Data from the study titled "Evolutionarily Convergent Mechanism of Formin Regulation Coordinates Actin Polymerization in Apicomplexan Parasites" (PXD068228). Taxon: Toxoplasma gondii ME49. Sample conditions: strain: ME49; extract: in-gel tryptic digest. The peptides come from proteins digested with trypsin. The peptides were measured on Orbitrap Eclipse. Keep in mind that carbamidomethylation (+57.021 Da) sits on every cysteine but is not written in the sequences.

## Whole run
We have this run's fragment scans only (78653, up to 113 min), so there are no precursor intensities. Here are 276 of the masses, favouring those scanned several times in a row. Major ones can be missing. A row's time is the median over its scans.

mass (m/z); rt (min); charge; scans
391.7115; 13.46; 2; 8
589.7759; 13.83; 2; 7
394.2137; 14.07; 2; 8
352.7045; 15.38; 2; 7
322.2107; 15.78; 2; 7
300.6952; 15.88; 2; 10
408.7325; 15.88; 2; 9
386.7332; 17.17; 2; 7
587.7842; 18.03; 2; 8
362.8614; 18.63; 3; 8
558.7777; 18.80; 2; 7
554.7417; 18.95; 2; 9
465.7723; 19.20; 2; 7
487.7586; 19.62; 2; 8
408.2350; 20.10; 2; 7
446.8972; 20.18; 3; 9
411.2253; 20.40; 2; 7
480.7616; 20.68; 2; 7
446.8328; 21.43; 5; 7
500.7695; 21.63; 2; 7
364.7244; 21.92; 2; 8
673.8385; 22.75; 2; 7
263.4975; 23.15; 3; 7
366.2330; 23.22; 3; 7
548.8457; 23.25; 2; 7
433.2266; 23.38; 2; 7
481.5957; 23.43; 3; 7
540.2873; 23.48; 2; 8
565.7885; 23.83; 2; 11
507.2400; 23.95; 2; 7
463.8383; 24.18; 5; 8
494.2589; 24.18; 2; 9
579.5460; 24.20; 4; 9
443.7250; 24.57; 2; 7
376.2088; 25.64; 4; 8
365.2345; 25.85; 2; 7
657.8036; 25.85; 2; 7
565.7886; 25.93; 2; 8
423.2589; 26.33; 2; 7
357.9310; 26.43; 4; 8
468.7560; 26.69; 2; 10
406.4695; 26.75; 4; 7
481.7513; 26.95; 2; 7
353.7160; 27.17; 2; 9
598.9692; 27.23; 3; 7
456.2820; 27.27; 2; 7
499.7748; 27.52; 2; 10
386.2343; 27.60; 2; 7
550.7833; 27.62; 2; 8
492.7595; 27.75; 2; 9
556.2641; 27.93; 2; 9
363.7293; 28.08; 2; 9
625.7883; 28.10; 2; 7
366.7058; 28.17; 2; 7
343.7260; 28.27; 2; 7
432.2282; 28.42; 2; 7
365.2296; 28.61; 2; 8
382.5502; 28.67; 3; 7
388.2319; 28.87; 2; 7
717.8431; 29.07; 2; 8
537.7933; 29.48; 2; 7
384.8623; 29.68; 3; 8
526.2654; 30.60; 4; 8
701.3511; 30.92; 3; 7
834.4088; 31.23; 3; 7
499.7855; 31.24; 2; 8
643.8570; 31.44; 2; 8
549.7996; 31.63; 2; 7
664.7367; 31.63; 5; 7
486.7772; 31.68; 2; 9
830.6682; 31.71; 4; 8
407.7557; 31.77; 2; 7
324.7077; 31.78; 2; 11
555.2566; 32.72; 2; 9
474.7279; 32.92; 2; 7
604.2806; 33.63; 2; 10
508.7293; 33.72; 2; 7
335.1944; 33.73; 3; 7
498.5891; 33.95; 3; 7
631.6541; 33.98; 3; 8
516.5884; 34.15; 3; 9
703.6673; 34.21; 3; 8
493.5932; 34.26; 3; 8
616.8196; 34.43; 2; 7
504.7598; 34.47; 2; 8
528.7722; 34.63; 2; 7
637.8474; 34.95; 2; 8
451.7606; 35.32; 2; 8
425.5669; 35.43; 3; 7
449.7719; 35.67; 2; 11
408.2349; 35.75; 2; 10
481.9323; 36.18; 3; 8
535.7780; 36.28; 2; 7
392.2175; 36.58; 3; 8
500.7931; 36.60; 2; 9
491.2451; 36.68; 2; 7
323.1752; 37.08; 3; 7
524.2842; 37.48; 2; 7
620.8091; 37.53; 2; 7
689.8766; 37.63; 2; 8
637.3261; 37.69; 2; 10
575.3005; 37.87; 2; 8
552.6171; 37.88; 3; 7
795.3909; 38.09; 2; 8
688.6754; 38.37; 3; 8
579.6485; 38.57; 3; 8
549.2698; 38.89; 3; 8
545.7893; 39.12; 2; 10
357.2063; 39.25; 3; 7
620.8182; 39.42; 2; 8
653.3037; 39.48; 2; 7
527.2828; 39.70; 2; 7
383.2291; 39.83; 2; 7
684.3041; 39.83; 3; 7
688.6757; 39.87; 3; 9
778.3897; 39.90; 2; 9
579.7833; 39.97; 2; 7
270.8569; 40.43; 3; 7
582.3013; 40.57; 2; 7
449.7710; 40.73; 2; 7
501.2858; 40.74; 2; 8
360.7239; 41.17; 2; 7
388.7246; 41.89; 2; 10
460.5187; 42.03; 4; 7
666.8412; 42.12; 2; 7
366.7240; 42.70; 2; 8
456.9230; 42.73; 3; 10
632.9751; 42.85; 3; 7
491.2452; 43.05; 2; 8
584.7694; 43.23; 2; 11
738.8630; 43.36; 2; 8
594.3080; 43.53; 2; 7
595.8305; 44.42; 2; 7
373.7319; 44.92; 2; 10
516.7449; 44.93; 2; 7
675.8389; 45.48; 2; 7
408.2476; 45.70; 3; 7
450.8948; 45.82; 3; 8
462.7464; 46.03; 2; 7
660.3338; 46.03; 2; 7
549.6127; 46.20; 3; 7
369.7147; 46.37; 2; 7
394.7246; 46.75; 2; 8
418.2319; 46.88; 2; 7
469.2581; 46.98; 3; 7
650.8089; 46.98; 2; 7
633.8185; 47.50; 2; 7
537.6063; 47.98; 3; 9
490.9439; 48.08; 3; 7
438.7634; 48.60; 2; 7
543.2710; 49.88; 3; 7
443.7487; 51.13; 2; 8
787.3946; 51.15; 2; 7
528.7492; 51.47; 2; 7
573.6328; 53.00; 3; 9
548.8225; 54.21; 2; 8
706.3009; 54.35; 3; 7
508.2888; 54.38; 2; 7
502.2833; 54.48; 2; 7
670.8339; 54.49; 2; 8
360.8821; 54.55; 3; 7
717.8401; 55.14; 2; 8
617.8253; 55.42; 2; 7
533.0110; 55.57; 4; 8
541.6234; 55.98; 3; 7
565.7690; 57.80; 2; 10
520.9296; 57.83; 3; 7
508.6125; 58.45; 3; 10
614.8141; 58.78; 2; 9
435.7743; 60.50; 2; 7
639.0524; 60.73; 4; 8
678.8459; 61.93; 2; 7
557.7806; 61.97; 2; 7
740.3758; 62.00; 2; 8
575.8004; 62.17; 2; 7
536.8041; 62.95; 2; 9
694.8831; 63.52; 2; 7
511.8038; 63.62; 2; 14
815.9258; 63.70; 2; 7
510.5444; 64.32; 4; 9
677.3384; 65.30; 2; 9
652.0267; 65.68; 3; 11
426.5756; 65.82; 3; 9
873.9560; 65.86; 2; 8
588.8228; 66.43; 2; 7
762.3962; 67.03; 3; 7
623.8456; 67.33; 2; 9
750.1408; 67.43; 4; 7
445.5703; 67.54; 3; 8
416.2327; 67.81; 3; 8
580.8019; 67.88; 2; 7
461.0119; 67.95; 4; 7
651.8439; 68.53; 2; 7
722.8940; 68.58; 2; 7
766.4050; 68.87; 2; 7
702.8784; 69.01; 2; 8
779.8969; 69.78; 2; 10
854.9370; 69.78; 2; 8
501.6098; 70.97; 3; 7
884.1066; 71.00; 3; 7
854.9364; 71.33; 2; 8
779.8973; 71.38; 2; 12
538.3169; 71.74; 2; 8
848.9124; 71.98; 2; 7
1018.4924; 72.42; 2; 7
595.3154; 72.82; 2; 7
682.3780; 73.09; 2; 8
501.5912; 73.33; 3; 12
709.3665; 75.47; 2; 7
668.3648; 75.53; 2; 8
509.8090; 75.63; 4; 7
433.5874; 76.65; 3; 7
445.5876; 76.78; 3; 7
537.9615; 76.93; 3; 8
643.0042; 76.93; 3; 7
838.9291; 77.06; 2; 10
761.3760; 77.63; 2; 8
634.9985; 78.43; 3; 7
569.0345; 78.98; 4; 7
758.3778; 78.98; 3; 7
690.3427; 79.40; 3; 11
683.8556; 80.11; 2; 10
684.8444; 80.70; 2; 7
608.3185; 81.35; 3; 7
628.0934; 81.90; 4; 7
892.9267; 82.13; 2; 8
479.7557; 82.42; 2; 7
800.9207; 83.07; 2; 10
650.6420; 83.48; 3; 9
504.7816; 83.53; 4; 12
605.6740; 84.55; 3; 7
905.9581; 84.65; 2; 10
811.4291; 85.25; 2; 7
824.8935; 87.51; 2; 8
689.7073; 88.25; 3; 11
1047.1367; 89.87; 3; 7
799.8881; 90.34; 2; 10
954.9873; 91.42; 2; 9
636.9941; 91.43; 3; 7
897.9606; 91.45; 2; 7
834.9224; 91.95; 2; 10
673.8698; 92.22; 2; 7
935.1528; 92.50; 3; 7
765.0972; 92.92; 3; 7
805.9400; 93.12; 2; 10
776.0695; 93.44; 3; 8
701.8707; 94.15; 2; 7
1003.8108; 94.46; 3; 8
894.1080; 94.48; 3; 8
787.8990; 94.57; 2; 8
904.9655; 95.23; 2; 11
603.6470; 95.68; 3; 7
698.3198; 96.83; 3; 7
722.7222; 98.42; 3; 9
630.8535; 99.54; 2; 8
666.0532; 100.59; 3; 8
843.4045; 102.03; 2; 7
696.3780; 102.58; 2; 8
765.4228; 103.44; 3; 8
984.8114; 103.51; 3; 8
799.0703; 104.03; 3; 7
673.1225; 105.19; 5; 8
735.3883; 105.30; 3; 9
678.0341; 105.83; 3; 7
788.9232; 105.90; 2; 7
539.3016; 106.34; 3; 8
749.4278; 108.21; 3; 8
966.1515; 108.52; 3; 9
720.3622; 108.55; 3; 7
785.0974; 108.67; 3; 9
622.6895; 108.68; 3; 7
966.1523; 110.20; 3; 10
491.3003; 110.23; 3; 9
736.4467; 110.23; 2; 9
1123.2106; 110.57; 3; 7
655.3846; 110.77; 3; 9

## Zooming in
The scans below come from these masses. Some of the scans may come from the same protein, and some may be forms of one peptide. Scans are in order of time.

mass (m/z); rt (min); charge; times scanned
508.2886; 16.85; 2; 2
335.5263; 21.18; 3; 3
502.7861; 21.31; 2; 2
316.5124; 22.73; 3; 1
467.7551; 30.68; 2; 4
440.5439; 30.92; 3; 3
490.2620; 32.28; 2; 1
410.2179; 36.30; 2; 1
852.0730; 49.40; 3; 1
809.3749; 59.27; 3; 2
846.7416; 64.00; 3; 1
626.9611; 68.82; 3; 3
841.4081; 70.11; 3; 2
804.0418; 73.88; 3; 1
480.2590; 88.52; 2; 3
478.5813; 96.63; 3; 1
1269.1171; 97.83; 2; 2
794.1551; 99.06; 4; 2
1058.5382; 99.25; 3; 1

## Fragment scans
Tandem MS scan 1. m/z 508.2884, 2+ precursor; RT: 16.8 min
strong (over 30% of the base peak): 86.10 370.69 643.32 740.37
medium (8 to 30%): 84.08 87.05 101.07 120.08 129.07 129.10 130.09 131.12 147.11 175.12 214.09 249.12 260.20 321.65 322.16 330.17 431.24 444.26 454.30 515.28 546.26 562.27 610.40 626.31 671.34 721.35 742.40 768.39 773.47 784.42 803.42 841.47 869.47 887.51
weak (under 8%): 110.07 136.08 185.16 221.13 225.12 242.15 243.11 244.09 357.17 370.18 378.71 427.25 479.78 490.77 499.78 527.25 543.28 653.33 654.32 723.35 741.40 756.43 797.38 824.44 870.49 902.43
Annotation:
* 147.11 = y1
* 260.20 = y2
* 454.30 = y4
* 610.40 = y5
* 773.47 = y6
* 887.51 = y7
* 444.26 = y7++
* 479.78 = y8++
* 129.07 = b2
* 243.11 = b3
* 562.27 = b5
* 330.17 = b6++
* 869.47 = b8
* 129.10 = y1-H2O
* 130.09 = y1-NH3
* 756.43 = y6-NH3
* 870.49 = y7-NH3
* 321.65 = b6-NH3++
* 370.18 = b7-NH3++
* 101.07 = a2
* 841.47 = a8
* 499.78 = precursor-NH3++
* 84.08 = imm K-NH3
* 86.10 = imm L/I
* 87.05 = imm N
* 136.08 = imm Y
Assignment: GANYRPPIK 99%

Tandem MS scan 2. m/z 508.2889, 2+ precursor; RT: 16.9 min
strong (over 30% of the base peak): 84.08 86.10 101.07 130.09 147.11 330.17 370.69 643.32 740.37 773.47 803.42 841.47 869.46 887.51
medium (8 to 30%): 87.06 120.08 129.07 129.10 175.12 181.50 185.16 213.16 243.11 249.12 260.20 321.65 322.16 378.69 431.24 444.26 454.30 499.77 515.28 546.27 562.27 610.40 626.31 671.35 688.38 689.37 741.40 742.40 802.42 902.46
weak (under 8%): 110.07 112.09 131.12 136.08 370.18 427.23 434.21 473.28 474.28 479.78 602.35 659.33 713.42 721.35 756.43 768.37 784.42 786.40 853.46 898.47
Same precursor as scan 1 and at about the same time. The peaks in common include scan 1's y1, y2, y4, y5, y6, y7, y7++ and y8++.
Annotation:
* 147.11 = y1
* 260.20 = y2
* 454.30 = y4
* 610.40 = y5
* 773.47 = y6
* 887.51 = y7
* 444.26 = y7++
* 479.78 = y8++
* 129.07 = b2
* 243.11 = b3
* 562.27 = b5
* 659.33 = b6
* 330.17 = b6++
* 378.69 = b7++
* 869.46 = b8
* 129.10 = y1-H2O
* 130.09 = y1-NH3
* 756.43 = y6-NH3
* 321.65 = b6-NH3++
* 370.18 = b7-NH3++
* 101.07 = a2
* 841.47 = a8
* 499.77 = precursor-NH3++
* 434.21 = int. NYR
* 84.08 = imm K-NH3
* 86.10 = imm L/I
* 87.06 = imm N
* 112.09 = imm R-NH3
* 136.08 = imm Y
Assignment: GANYRPPIK 99%

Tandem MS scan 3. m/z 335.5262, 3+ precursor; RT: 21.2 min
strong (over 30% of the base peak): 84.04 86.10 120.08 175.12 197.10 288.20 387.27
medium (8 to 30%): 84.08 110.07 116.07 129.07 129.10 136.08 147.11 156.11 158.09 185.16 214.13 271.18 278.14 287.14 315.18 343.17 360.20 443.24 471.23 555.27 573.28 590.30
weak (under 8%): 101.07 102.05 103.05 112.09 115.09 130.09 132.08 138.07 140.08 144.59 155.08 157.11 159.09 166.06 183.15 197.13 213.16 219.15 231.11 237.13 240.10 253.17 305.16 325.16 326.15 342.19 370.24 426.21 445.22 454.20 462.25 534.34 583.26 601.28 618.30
Annotation:
* 175.12 = y1
* 288.20 = y2
* 387.27 = y3
* 534.34 = y4
* 214.13 = b2
* 343.17 = b3
* 471.23 = b4
* 618.30 = b5
* 157.11 = y1-H2O
* 158.09 = y1-NH3
* 271.18 = y2-NH3
* 370.24 = y3-NH3
* 197.10 = b2-NH3
* 325.16 = b3-H2O
* 326.15 = b3-NH3
* 454.20 = b4-NH3
* 601.28 = b5-NH3
* 315.18 = a3
* 443.24 = a4
* 590.30 = a5
* 185.16 = int. VI-CO
* 213.16 = int. VI
* 84.04 = imm E-H2O
* 86.10 = imm L/I
* 101.07 = imm Q
* 102.05 = imm E
* 112.09 = imm R-NH3
* 120.08 = imm F
Assignment: GREQFVIR 99%

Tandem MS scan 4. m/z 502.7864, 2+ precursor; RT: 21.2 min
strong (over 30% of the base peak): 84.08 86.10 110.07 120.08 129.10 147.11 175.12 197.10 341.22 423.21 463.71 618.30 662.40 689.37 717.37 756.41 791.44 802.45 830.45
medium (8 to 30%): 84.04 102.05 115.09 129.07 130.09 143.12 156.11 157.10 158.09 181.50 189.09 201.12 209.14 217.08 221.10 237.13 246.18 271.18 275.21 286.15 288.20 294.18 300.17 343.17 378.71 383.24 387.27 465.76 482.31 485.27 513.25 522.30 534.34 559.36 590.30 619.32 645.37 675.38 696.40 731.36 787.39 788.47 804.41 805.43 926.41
Same neutral mass as scan 3, in a different charge state and at about the same time. Shared peaks include scan 3's b3, b5, y1, y2, y3 and y4.
Annotation:
* 175.12 = y1
* 288.20 = y2
* 387.27 = y3
* 534.34 = y4
* 662.40 = y5
* 791.44 = y6
* 343.17 = b3
* 618.30 = b5
* 717.37 = b6
* 830.45 = b7
* 158.09 = y1-NH3
* 271.18 = y2-NH3
* 645.37 = y5-NH3
* 465.76 = y7-NH3++
* 197.10 = b2-NH3
* 590.30 = a5
* 689.37 = a6
* 802.45 = a7
* 84.04 = imm E-H2O
* 86.10 = imm L/I
* 102.05 = imm E
* 120.08 = imm F
Assignment: GREQFVIR 99%

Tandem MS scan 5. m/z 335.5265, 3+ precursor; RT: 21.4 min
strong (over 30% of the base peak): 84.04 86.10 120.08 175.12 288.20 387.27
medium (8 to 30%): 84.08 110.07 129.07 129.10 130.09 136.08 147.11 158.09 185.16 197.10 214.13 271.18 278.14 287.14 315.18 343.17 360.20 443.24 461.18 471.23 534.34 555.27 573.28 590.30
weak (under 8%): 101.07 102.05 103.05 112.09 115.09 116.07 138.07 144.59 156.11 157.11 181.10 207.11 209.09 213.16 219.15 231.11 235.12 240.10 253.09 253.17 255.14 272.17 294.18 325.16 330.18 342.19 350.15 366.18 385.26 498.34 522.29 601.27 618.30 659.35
The same neutral mass as scan 4, in a different charge state and at about the same time. Recurring here: that scan's b3, b5, y1, y2, y3 and y4.
Annotation:
* 175.12 = y1
* 288.20 = y2
* 387.27 = y3
* 534.34 = y4
* 214.13 = b2
* 343.17 = b3
* 471.23 = b4
* 618.30 = b5
* 157.11 = y1-H2O
* 158.09 = y1-NH3
* 271.18 = y2-NH3
* 197.10 = b2-NH3
* 325.16 = b3-H2O
* 601.27 = b5-NH3
* 315.18 = a3
* 443.24 = a4
* 590.30 = a5
* 185.16 = int. VI-CO
* 213.16 = int. VI
* 84.04 = imm E-H2O
* 86.10 = imm L/I
* 101.07 = imm Q
* 102.05 = imm E
* 112.09 = imm R-NH3
* 120.08 = imm F
Assignment: GREQFVIR 99%

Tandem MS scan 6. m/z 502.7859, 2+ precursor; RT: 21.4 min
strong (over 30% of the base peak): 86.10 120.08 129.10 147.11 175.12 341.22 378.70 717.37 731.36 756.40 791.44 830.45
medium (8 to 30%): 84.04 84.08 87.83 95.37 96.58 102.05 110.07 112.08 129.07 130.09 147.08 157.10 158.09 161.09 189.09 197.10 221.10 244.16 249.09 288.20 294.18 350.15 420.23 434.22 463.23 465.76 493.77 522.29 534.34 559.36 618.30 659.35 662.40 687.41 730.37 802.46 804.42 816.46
Same neutral mass as scan 5, at another charge and at about the same time. The peaks in common include scan 5's b5, y1, y2 and y4.
Annotation:
* 175.12 = y1
* 288.20 = y2
* 534.34 = y4
* 662.40 = y5
* 791.44 = y6
* 618.30 = b5
* 717.37 = b6
* 830.45 = b7
* 158.09 = y1-NH3
* 465.76 = y7-NH3++
* 197.10 = b2-NH3
* 802.46 = a7
* 84.04 = imm E-H2O
* 86.10 = imm L/I
* 102.05 = imm E
* 120.08 = imm F
Assignment: GREQFVIR 99%

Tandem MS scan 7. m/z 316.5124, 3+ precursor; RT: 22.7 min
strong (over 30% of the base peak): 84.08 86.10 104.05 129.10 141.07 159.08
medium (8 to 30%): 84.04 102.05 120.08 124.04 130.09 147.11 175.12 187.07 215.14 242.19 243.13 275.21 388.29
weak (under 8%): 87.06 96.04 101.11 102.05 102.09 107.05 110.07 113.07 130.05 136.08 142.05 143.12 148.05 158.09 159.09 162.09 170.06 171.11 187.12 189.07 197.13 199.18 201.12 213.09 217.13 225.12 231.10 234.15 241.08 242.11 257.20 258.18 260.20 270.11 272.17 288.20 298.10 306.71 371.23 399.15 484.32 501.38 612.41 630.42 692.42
Annotation:
* 147.11 = y1
* 275.21 = y2
* 388.29 = y3
* 501.38 = y4
* 630.42 = y5
* 189.07 = b2
* 129.10 = y1-H2O
* 130.09 = y1-NH3
* 257.20 = y2-H2O
* 258.18 = y2-NH3
* 612.41 = y5-H2O
* 306.71 = y5-H2O++
* 371.23 = y6-H2O++
* 484.32 = int. ELLK
* 84.04 = imm E-H2O
* 84.08 = imm K-NH3
* 86.10 = imm L/I
* 101.11 = imm K
* 102.05 = imm E
* 104.05 = imm M
Assignment: MGEELLKK 99%

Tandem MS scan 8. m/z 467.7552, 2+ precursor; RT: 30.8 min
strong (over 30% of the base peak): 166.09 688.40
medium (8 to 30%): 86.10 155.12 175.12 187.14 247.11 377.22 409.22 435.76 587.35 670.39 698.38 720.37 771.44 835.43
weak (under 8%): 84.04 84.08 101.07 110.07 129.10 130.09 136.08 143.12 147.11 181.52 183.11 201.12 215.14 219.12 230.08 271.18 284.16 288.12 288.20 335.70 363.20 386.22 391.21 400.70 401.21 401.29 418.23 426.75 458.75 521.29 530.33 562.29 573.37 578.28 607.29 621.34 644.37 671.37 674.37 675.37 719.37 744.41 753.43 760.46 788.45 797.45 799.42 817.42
Annotation:
* 175.12 = y1
* 288.20 = y2
* 401.29 = y3
* 530.33 = y4
* 587.35 = y5
* 688.40 = y6
* 835.43 = y7
* 247.11 = b2
* 271.18 = y2-NH3
* 670.39 = y6-H2O
* 671.37 = y6-NH3
* 335.70 = y6-H2O++
* 771.44 = y7-CH4SO
* 817.42 = y7-H2O
* 409.22 = y7-H2O++
* 183.11 = b2-CH4SO
* 284.16 = b3-CH4SO
* 219.12 = a2
* 435.76 = precursor-CH4SO++
* 458.75 = precursor-H2O++
* 288.12 = int. TGE
* 401.21 = int. TGEL
* 84.04 = imm E-H2O
* 86.10 = imm L/I
Assignment: VM[Oxidation]TGELLR 99%

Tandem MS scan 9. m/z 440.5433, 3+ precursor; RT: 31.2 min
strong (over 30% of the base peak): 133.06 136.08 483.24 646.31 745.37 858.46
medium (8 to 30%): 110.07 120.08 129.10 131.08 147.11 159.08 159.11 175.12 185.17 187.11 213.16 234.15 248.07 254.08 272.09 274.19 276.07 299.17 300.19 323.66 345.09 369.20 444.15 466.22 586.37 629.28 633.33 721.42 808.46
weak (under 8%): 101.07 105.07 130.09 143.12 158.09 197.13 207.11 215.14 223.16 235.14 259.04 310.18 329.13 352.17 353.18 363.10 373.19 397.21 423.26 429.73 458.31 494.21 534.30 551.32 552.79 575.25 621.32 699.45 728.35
Annotation:
* 175.12 = y1
* 369.20 = y3
* 483.24 = y4
* 646.31 = y5
* 323.66 = y5++
* 745.37 = y6
* 373.19 = y6++
* 858.46 = y7
* 429.73 = y7++
* 276.07 = b2
* 363.10 = b3
* 575.25 = b5
* 158.09 = y1-NH3
* 466.22 = y4-NH3
* 629.28 = y5-NH3
* 728.35 = y6-NH3
* 345.09 = b3-H2O
* 444.15 = b4-H2O
* 248.07 = a2
* 159.11 = int. SV-CO
* 185.17 = int. VL-CO
* 187.11 = int. SV
* 213.16 = int. VL
* 300.19 = int. SVL
* 110.07 = imm H
* 136.08 = imm Y
Assignment: DCSVLVYNGHR 99%

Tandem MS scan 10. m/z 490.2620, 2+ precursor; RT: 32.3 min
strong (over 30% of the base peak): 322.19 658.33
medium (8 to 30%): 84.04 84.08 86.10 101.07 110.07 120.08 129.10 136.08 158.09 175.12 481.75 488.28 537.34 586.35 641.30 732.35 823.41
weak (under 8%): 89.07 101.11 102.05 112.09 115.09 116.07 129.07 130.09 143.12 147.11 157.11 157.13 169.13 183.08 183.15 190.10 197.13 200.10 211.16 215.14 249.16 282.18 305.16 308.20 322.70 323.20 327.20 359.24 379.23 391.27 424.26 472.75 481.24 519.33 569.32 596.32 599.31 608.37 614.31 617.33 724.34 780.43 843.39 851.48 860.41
Annotation:
* 175.12 = y1
* 322.19 = y2
* 724.34 = y5
* 823.41 = y6
* 658.33 = b5
* 157.11 = y1-H2O
* 158.09 = y1-NH3
* 305.16 = y2-NH3
* 641.30 = b5-NH3
* 481.75 = precursor-NH3++
* 112.09 = imm R-NH3
* 120.08 = imm F
Assignment: RVWTDFR 90%
Probable co-eluting peptide: KTPPLAQDEEALR/3 at m/z 489.93, with b3 327.20, y3 359.24, b4 424.26, y4 488.28, b5 537.34, y5 617.33, y6 732.35, y7 860.41

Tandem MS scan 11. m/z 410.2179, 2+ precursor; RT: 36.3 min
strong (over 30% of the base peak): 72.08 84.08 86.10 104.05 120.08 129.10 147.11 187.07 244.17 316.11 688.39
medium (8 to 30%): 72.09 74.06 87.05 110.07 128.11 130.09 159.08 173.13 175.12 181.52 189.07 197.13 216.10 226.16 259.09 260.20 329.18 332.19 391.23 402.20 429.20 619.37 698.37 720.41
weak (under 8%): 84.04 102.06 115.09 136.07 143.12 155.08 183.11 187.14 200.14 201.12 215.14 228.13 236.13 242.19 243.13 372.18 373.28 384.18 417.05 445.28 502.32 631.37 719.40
Against scan 7, the neutral mass is about 128.09 Da lighter. The peaks in common include that scan's b2 and y1. Moved by the same mass: scan 7's y3 to 260.20 (y2 here), y4 to 373.28 (y3 here), y5 to 502.32 (y4 here).
Annotation:
* 147.11 = y1
* 260.20 = y2
* 373.28 = y3
* 502.32 = y4
* 631.37 = y5
* 688.39 = y6
* 189.07 = b2
* 129.10 = y1-H2O
* 130.09 = y1-NH3
* 242.19 = y2-H2O
* 316.11 = int. GEE
* 372.18 = int. EEL
* 429.20 = int. GEEL
* 84.04 = imm E-H2O
* 84.08 = imm K-NH3
* 86.10 = imm L/I
* 102.06 = imm E
* 104.05 = imm M
Assignment: MGEELLK 99%

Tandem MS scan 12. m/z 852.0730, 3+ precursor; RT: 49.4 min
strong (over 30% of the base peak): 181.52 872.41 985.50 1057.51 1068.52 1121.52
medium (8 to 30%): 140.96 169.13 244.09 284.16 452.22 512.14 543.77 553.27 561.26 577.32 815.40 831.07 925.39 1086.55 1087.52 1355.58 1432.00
Annotation:
* 452.22 = y4
* 553.27 = y5
* 925.39 = y8
* 1121.52 = y10
* 561.26 = y10++
* 1355.58 = y12
* 815.40 = b8
* 872.41 = b9
* 985.50 = b10
* 1086.55 = b11
* 543.77 = b11++
* 1057.51 = y10-CH4SO
* 1068.52 = b11-H2O
* 244.09 = int. NE
Assignment: KGAESVNEGLTISM[Oxidation]PVNEETGM[Oxidation]TK 90%

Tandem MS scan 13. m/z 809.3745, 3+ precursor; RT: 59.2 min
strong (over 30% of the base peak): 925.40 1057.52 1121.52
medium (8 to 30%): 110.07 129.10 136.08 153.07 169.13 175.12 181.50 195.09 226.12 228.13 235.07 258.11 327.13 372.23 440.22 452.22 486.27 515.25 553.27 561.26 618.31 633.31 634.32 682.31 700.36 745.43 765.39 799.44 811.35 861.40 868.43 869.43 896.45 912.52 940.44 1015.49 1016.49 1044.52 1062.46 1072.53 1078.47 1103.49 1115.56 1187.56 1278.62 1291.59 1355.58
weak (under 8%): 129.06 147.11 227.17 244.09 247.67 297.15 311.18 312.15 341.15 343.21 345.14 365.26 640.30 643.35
Relative to scan 12, this peptide measures about 128.10 Da lighter. Shared peaks include scan 12's y4, y5, y8, y10, y10++ and y12.
Annotation:
* 147.11 = y1
* 452.22 = y4
* 553.27 = y5
* 682.31 = y6
* 811.35 = y7
* 925.40 = y8
* 1121.52 = y10
* 561.26 = y10++
* 1355.58 = y12
* 129.06 = b2
* 258.11 = b3
* 345.14 = b4
* 129.10 = y1-H2O
* 618.31 = y6-CH4SO
* 1057.52 = y10-CH4SO
* 1103.49 = y10-H2O
* 1291.59 = y12-CH4SO
* 861.40 = y16-H2O++
* 327.13 = b4-H2O
* 940.44 = b10-H2O
Assignment: GAESVNEGLTISM[Oxidation]PVNEETGM[Oxidation]TK 99%

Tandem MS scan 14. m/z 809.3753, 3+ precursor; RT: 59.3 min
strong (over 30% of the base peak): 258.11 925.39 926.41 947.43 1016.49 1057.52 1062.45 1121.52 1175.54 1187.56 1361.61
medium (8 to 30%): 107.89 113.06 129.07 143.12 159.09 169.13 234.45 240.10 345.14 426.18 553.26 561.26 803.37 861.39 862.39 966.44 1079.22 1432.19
The same precursor as scan 13 and at about the same time. Recurring here: that scan's b2, b3, b4, y5, y8, y10 and y10++.
Annotation:
* 553.26 = y5
* 925.39 = y8
* 1121.52 = y10
* 561.26 = y10++
* 129.07 = b2
* 258.11 = b3
* 345.14 = b4
* 861.39 = y8-CH4SO
* 1057.52 = y10-CH4SO
* 240.10 = b3-H2O
* 803.37 = precursor-H2O+++
* 862.39 = y8-CH4SO isotope
Assignment: GAESVNEGLTISM[Oxidation]PVNEETGM[Oxidation]TK 90%

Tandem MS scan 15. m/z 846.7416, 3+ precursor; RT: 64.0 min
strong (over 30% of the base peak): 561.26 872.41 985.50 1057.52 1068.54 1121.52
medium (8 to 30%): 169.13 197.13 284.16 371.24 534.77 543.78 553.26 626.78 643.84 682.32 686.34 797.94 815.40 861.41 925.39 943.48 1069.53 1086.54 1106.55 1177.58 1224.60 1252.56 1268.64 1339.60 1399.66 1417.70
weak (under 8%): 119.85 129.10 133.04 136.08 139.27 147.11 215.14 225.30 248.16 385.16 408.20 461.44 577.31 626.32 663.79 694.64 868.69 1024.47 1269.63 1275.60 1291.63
Against scan 12, the neutral mass is about 15.99 Da lighter. Recurring here: scan 12's b9, b10, b11, b11++, y5, y8, y10 and y10++. Moved by the same mass: that scan's y12 to 1339.60.
Annotation:
* 147.11 = y1
* 248.16 = y2
* 553.26 = y5
* 682.32 = y6
* 925.39 = y8
* 1024.47 = y9
* 1121.52 = y10
* 561.26 = y10++
* 1252.56 = y11
* 626.78 = y11++
* 1339.60 = y12
* 686.34 = b7
* 815.40 = b8
* 408.20 = b8++
* 872.41 = b9
* 985.50 = b10
* 1086.54 = b11
* 543.78 = b11++
* 643.84 = b13++
* 1417.70 = b14
* 129.10 = y1-H2O
* 1057.52 = y10-CH4SO
* 1275.60 = y12-CH4SO
* 1068.54 = b11-H2O
* 1069.53 = b11-NH3
* 534.77 = b11-H2O++
* 1268.64 = b13-H2O
* 1269.63 = b13-NH3
* 169.13 = int. PV-CO
* 197.13 = int. PV
* 215.14 = int. LT
Assignment: KGAESVNEGLTISMPVNEETGM[Oxidation]TK 99%
Probable co-eluting peptide: ELCNAYTELNDPVR/2 at m/z 847.40, with y3 371.24, y8 943.48, y9 1106.55, y10 1177.58, y11 1291.63

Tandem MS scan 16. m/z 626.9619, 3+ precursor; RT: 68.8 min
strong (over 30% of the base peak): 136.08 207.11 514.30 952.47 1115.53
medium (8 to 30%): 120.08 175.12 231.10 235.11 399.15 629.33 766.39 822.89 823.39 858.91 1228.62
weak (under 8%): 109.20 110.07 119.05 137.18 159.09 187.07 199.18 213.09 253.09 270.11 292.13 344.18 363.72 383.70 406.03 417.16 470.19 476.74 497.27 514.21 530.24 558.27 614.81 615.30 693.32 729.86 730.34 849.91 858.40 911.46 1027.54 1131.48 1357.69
Annotation:
* 175.12 = y1
* 514.30 = y4
* 629.33 = y5
* 766.39 = y6
* 383.70 = y6++
* 952.47 = y7
* 476.74 = y7++
* 1115.53 = y8
* 558.27 = y8++
* 1228.62 = y9
* 614.81 = y9++
* 729.86 = y11++
* 822.89 = y13++
* 858.40 = y14++
* 235.11 = b2
* 292.13 = b3
* 497.27 = y4-NH3
* 207.11 = a2
* 187.07 = int. GE
* 213.09 = int. DP
* 231.10 = int. ET
* 253.09 = int. HD
* 344.18 = int. TEI
* 417.16 = int. GETE
* 110.07 = imm H
* 136.08 = imm Y
* 159.09 = imm W
* 823.39 = y13++ isotope
Assignment: YAGETEIYWHDPIER 99%

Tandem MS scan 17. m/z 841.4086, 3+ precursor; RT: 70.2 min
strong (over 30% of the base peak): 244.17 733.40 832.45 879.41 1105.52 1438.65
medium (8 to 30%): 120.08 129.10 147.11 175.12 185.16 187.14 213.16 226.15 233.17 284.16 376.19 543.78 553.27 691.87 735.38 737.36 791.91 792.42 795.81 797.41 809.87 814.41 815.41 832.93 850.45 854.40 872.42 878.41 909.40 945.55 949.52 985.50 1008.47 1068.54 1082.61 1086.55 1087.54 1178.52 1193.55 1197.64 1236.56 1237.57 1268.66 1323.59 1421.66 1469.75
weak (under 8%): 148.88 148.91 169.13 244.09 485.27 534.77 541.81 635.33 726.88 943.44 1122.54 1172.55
Against scan 15, the neutral mass is about 16.00 Da lighter. Recurring here: that scan's b9, b10, b11, b11++ and y1. Moved by the same mass, divided by the ion's charge: that scan's y8 to 909.40, y9 to 1008.47, y10 to 1105.52, y10++ to 553.27, y11 to 1236.56.
Annotation:
* 147.11 = y1
* 909.40 = y8
* 1008.47 = y9
* 1105.52 = y10
* 553.27 = y10++
* 1236.56 = y11
* 1323.59 = y12
* 872.42 = b9
* 985.50 = b10
* 1086.55 = b11
* 543.78 = b11++
* 129.10 = y1-H2O
* 120.08 = b3-H2O++
* 1068.54 = b11-H2O
* 534.77 = b11-H2O++
* 1268.66 = b13-H2O
Assignment: KGAESVNEGLTISMPVNEETGMTK 90%

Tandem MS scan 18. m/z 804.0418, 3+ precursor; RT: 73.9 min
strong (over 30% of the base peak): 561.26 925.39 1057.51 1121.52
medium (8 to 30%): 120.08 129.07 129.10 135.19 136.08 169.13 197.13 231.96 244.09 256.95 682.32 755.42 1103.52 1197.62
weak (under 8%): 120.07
Against scan 13, the neutral mass is about 16.00 Da lighter. Shared peaks include that scan's b2, y6, y8, y10 and y10++.
Annotation:
* 682.32 = y6
* 925.39 = y8
* 1121.52 = y10
* 561.26 = y10++
* 129.07 = b2
* 129.10 = y1-H2O
* 1057.51 = y10-CH4SO
* 1103.52 = y10-H2O
* 169.13 = int. PV-CO
* 197.13 = int. PV
* 244.09 = int. NE
Assignment: GAESVNEGLTISMPVNEETGM[Oxidation]TK 60%

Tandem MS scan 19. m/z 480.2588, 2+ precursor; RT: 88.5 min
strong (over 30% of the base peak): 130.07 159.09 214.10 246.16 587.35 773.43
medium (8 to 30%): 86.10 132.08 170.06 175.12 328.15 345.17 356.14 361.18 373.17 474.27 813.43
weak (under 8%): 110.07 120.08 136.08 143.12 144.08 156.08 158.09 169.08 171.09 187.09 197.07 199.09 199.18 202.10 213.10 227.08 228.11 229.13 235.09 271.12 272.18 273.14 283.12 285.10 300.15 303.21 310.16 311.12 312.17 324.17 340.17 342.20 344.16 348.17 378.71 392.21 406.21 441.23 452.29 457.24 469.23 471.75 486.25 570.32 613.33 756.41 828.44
Annotation:
* 175.12 = y1
* 246.16 = y2
* 361.18 = y3
* 474.27 = y4
* 587.35 = y5
* 773.43 = y6
* 373.17 = b2
* 486.25 = b3
* 158.09 = y1-NH3
* 229.13 = y2-NH3
* 344.16 = y3-NH3
* 457.24 = y4-NH3
* 570.32 = y5-NH3
* 756.41 = y6-NH3
* 378.71 = y6-NH3++
* 345.17 = a2
* 471.75 = precursor-NH3++
* 342.20 = int. LLD
* 86.10 = imm L/I
* 159.09 = imm W
Assignment: WWLLDAR 99%

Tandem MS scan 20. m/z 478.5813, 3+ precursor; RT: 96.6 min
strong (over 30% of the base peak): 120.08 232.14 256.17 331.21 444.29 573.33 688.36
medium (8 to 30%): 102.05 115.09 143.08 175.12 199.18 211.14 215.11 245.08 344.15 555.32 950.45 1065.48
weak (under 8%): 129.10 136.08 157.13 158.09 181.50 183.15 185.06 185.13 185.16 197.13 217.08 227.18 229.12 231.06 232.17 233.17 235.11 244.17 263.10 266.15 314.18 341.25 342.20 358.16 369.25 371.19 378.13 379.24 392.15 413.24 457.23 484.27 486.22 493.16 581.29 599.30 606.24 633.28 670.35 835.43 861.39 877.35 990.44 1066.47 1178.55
Annotation:
* 175.12 = y1
* 232.14 = y2
* 331.21 = y3
* 444.29 = y4
* 573.33 = y5
* 688.36 = y6
* 835.43 = y7
* 950.45 = y8
* 1065.48 = y9
* 1178.55 = y10
* 143.08 = b2
* 256.17 = b3
* 369.25 = b4
* 484.27 = b5
* 599.30 = b6
* 861.39 = b8
* 990.44 = b9
* 158.09 = y1-NH3
* 215.11 = y2-NH3
* 314.18 = y3-NH3
* 555.32 = y5-H2O
* 670.35 = y6-H2O
* 581.29 = b6-H2O
* 115.09 = a2
* 341.25 = a4
* 157.13 = int. AL-CO
* 185.13 = int. AL
* 199.18 = int. LL-CO
* 217.08 = int. DE-CO
* 227.18 = int. LL
* 229.12 = int. LD
* 231.06 = int. DD
* 235.11 = int. DF-CO
* 245.08 = int. DE
* 263.10 = int. DF
* 342.20 = int. LLD
* 344.15 = int. LDD
* 358.16 = int. DEI
* 378.13 = int. DDF
* 392.15 = int. FDE
* 413.24 = int. ALLD
* 457.23 = int. LLDD
* 493.16 = int. DDFD
* 102.05 = imm E
* 120.08 = imm F
Assignment: AALLDDFDEIVGR 99%

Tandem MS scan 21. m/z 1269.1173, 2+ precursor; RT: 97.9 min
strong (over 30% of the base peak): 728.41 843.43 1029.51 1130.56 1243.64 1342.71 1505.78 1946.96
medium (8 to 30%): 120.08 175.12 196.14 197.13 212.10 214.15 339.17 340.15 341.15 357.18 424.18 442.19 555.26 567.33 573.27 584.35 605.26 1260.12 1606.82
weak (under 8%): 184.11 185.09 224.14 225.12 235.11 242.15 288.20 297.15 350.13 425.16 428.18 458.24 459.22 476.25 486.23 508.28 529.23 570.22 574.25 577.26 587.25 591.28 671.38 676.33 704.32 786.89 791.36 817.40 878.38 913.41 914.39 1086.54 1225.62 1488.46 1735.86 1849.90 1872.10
Annotation:
* 175.12 = y1
* 288.20 = y2
* 584.35 = y5
* 671.38 = y6
* 728.41 = y7
* 843.43 = y8
* 1029.51 = y9
* 1130.56 = y10
* 1243.64 = y11
* 1342.71 = y12
* 1505.78 = y13
* 1606.82 = y14
* 1735.86 = y15
* 1849.90 = y16
* 1946.96 = y17
* 242.15 = b2
* 357.18 = b3
* 591.28 = b5
* 567.33 = y5-NH3
* 1225.62 = y11-H2O
* 224.14 = b2-H2O
* 225.12 = b2-NH3
* 339.17 = b3-H2O
* 340.15 = b3-NH3
* 486.23 = b4-H2O
* 573.27 = b5-H2O
* 574.25 = b5-NH3
* 913.41 = b8-H2O
* 914.39 = b8-NH3
* 214.15 = a2
* 1260.12 = precursor-H2O++
* 184.11 = int. PN-CO
* 185.09 = int. SP
* 212.10 = int. PN
* 235.11 = int. FS
* 297.15 = int. PAQ
* 341.15 = int. PNE
* 350.13 = int. DFS
* 428.18 = int. SPNE
* 442.19 = int. PNET
* 605.26 = int. PNETY
* 704.32 = int. PNETYV
* 120.08 = imm F
Assignment: QIDFSPNETYVITWDGSPAQLR 99%

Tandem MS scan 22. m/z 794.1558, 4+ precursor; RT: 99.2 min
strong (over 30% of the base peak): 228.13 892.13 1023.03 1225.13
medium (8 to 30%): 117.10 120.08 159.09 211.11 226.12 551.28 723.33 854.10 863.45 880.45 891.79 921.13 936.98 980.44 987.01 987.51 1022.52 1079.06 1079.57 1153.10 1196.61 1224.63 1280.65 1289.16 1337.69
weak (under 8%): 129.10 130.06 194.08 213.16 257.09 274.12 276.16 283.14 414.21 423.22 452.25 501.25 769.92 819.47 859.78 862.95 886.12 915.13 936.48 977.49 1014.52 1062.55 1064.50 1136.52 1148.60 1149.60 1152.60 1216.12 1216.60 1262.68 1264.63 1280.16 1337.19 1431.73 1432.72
Annotation:
* 276.16 = y2
* 423.22 = y3
* 551.28 = y4
* 723.33 = y6
* 980.44 = y8
* 1431.73 = y13
* 862.95 = y15++
* 936.48 = y16++
* 987.01 = y17++
* 1022.52 = y18++
* 1079.06 = y19++
* 1152.60 = y20++
* 1224.63 = y22++
* 1337.19 = y24++
* 891.79 = y24+++
* 228.13 = b2
* 414.21 = b3
* 501.25 = b4
* 129.10 = y1-H2O
* 1216.12 = y22-NH3++
* 1280.16 = y23-NH3++
* 211.11 = b2-NH3
* 283.14 = int. PQG
* 120.08 = imm F
* 159.09 = imm W
* 936.98 = y16++ isotope
* 987.51 = y17++ isotope
* 1023.03 = y18++ isotope
* 1079.57 = y19++ isotope
* 1280.65 = y23-NH3++ isotope
* 1432.72 = y13 isotope
Assignment: VQWSPQGSFLATFHRPGIALWAGDQFEK 99%

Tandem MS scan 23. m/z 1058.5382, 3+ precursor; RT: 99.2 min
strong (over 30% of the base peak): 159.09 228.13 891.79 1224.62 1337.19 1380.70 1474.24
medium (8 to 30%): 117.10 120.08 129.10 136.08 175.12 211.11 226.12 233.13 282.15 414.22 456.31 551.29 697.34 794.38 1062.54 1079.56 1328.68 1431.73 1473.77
The same neutral mass as scan 22, at another charge and at about the same time. Recurring here: scan 22's b2, b3, y4, y13, y22++ and y24++.
Annotation:
* 551.29 = y4
* 794.38 = y7
* 1431.73 = y13
* 1224.62 = y22++
* 1337.19 = y24++
* 1380.70 = y25++
* 228.13 = b2
* 414.22 = b3
* 129.10 = y1-H2O
* 1328.68 = y24-NH3++
* 211.11 = b2-NH3
* 226.12 = int. PQ
* 120.08 = imm F
* 159.09 = imm W
Assignment: VQWSPQGSFLATFHRPGIALWAGDQFEK 90%

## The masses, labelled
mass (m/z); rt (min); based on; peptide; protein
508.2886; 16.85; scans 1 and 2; GANYRPPIK; Eukaryotic translation initiation factor 3 subunit B (A0A125YS99)
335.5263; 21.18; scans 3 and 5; GREQFVIR; Eukaryotic translation initiation factor 3 subunit B (A0A125YS99)
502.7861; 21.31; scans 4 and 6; GREQFVIR; Eukaryotic translation initiation factor 3 subunit B (A0A125YS99)
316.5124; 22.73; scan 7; MGEELLKK; Eukaryotic translation initiation factor 3 subunit B (A0A125YS99)
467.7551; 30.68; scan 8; VM[Oxidation]TGELLR; Eukaryotic translation initiation factor 3 subunit B (A0A125YS99)
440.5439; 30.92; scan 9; DCSVLVYNGHR; Eukaryotic translation initiation factor 3 subunit B (A0A125YS99)
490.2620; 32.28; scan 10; RVWTDFR; Eukaryotic translation initiation factor 3 subunit B (A0A125YS99)
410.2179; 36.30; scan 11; MGEELLK; Eukaryotic translation initiation factor 3 subunit B (A0A125YS99)
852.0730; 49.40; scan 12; KGAESVNEGLTISM[Oxidation]PVNEETGM[Oxidation]TK; Eukaryotic translation initiation factor 3 subunit B (A0A125YS99)
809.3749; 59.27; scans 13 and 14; GAESVNEGLTISM[Oxidation]PVNEETGM[Oxidation]TK; Eukaryotic translation initiation factor 3 subunit B (A0A125YS99)
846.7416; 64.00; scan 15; KGAESVNEGLTISMPVNEETGM[Oxidation]TK; Eukaryotic translation initiation factor 3 subunit B (A0A125YS99)
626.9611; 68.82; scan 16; YAGETEIYWHDPIER; Eukaryotic translation initiation factor 3 subunit B (A0A125YS99)
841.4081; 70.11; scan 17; KGAESVNEGLTISMPVNEETGMTK; Eukaryotic translation initiation factor 3 subunit B (A0A125YS99)
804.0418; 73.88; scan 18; GAESVNEGLTISMPVNEETGM[Oxidation]TK (uncertain); Eukaryotic translation initiation factor 3 subunit B (A0A125YS99), if the peptide is right
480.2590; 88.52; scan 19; WWLLDAR; Eukaryotic translation initiation factor 3 subunit B (A0A125YS99)
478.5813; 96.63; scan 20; AALLDDFDEIVGR; Eukaryotic translation initiation factor 3 subunit B (A0A125YS99)
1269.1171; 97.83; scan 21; QIDFSPNETYVITWDGSPAQLR; Eukaryotic translation initiation factor 3 subunit B (A0A125YS99)
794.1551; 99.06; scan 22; VQWSPQGSFLATFHRPGIALWAGDQFEK; Eukaryotic translation initiation factor 3 subunit B (A0A125YS99)
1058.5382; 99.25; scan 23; VQWSPQGSFLATFHRPGIALWAGDQFEK; Eukaryotic translation initiation factor 3 subunit B (A0A125YS99)

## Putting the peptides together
- Scans 1, 2, 3, 4, 5, 6, 7, 8, 9, 10, 11, 12, 13, 14, 15, 16, 17, 19, 20, 21, 22 and 23: 14 peptides of Eukaryotic translation initiation factor 3 subunit B (TGME49_222860, A0A125YS99). These scans cover residues 84-114, 147-168, 179-219, 226-260, 271-292 and 302-309 of its 756 residues. Scan 18 may belong here too.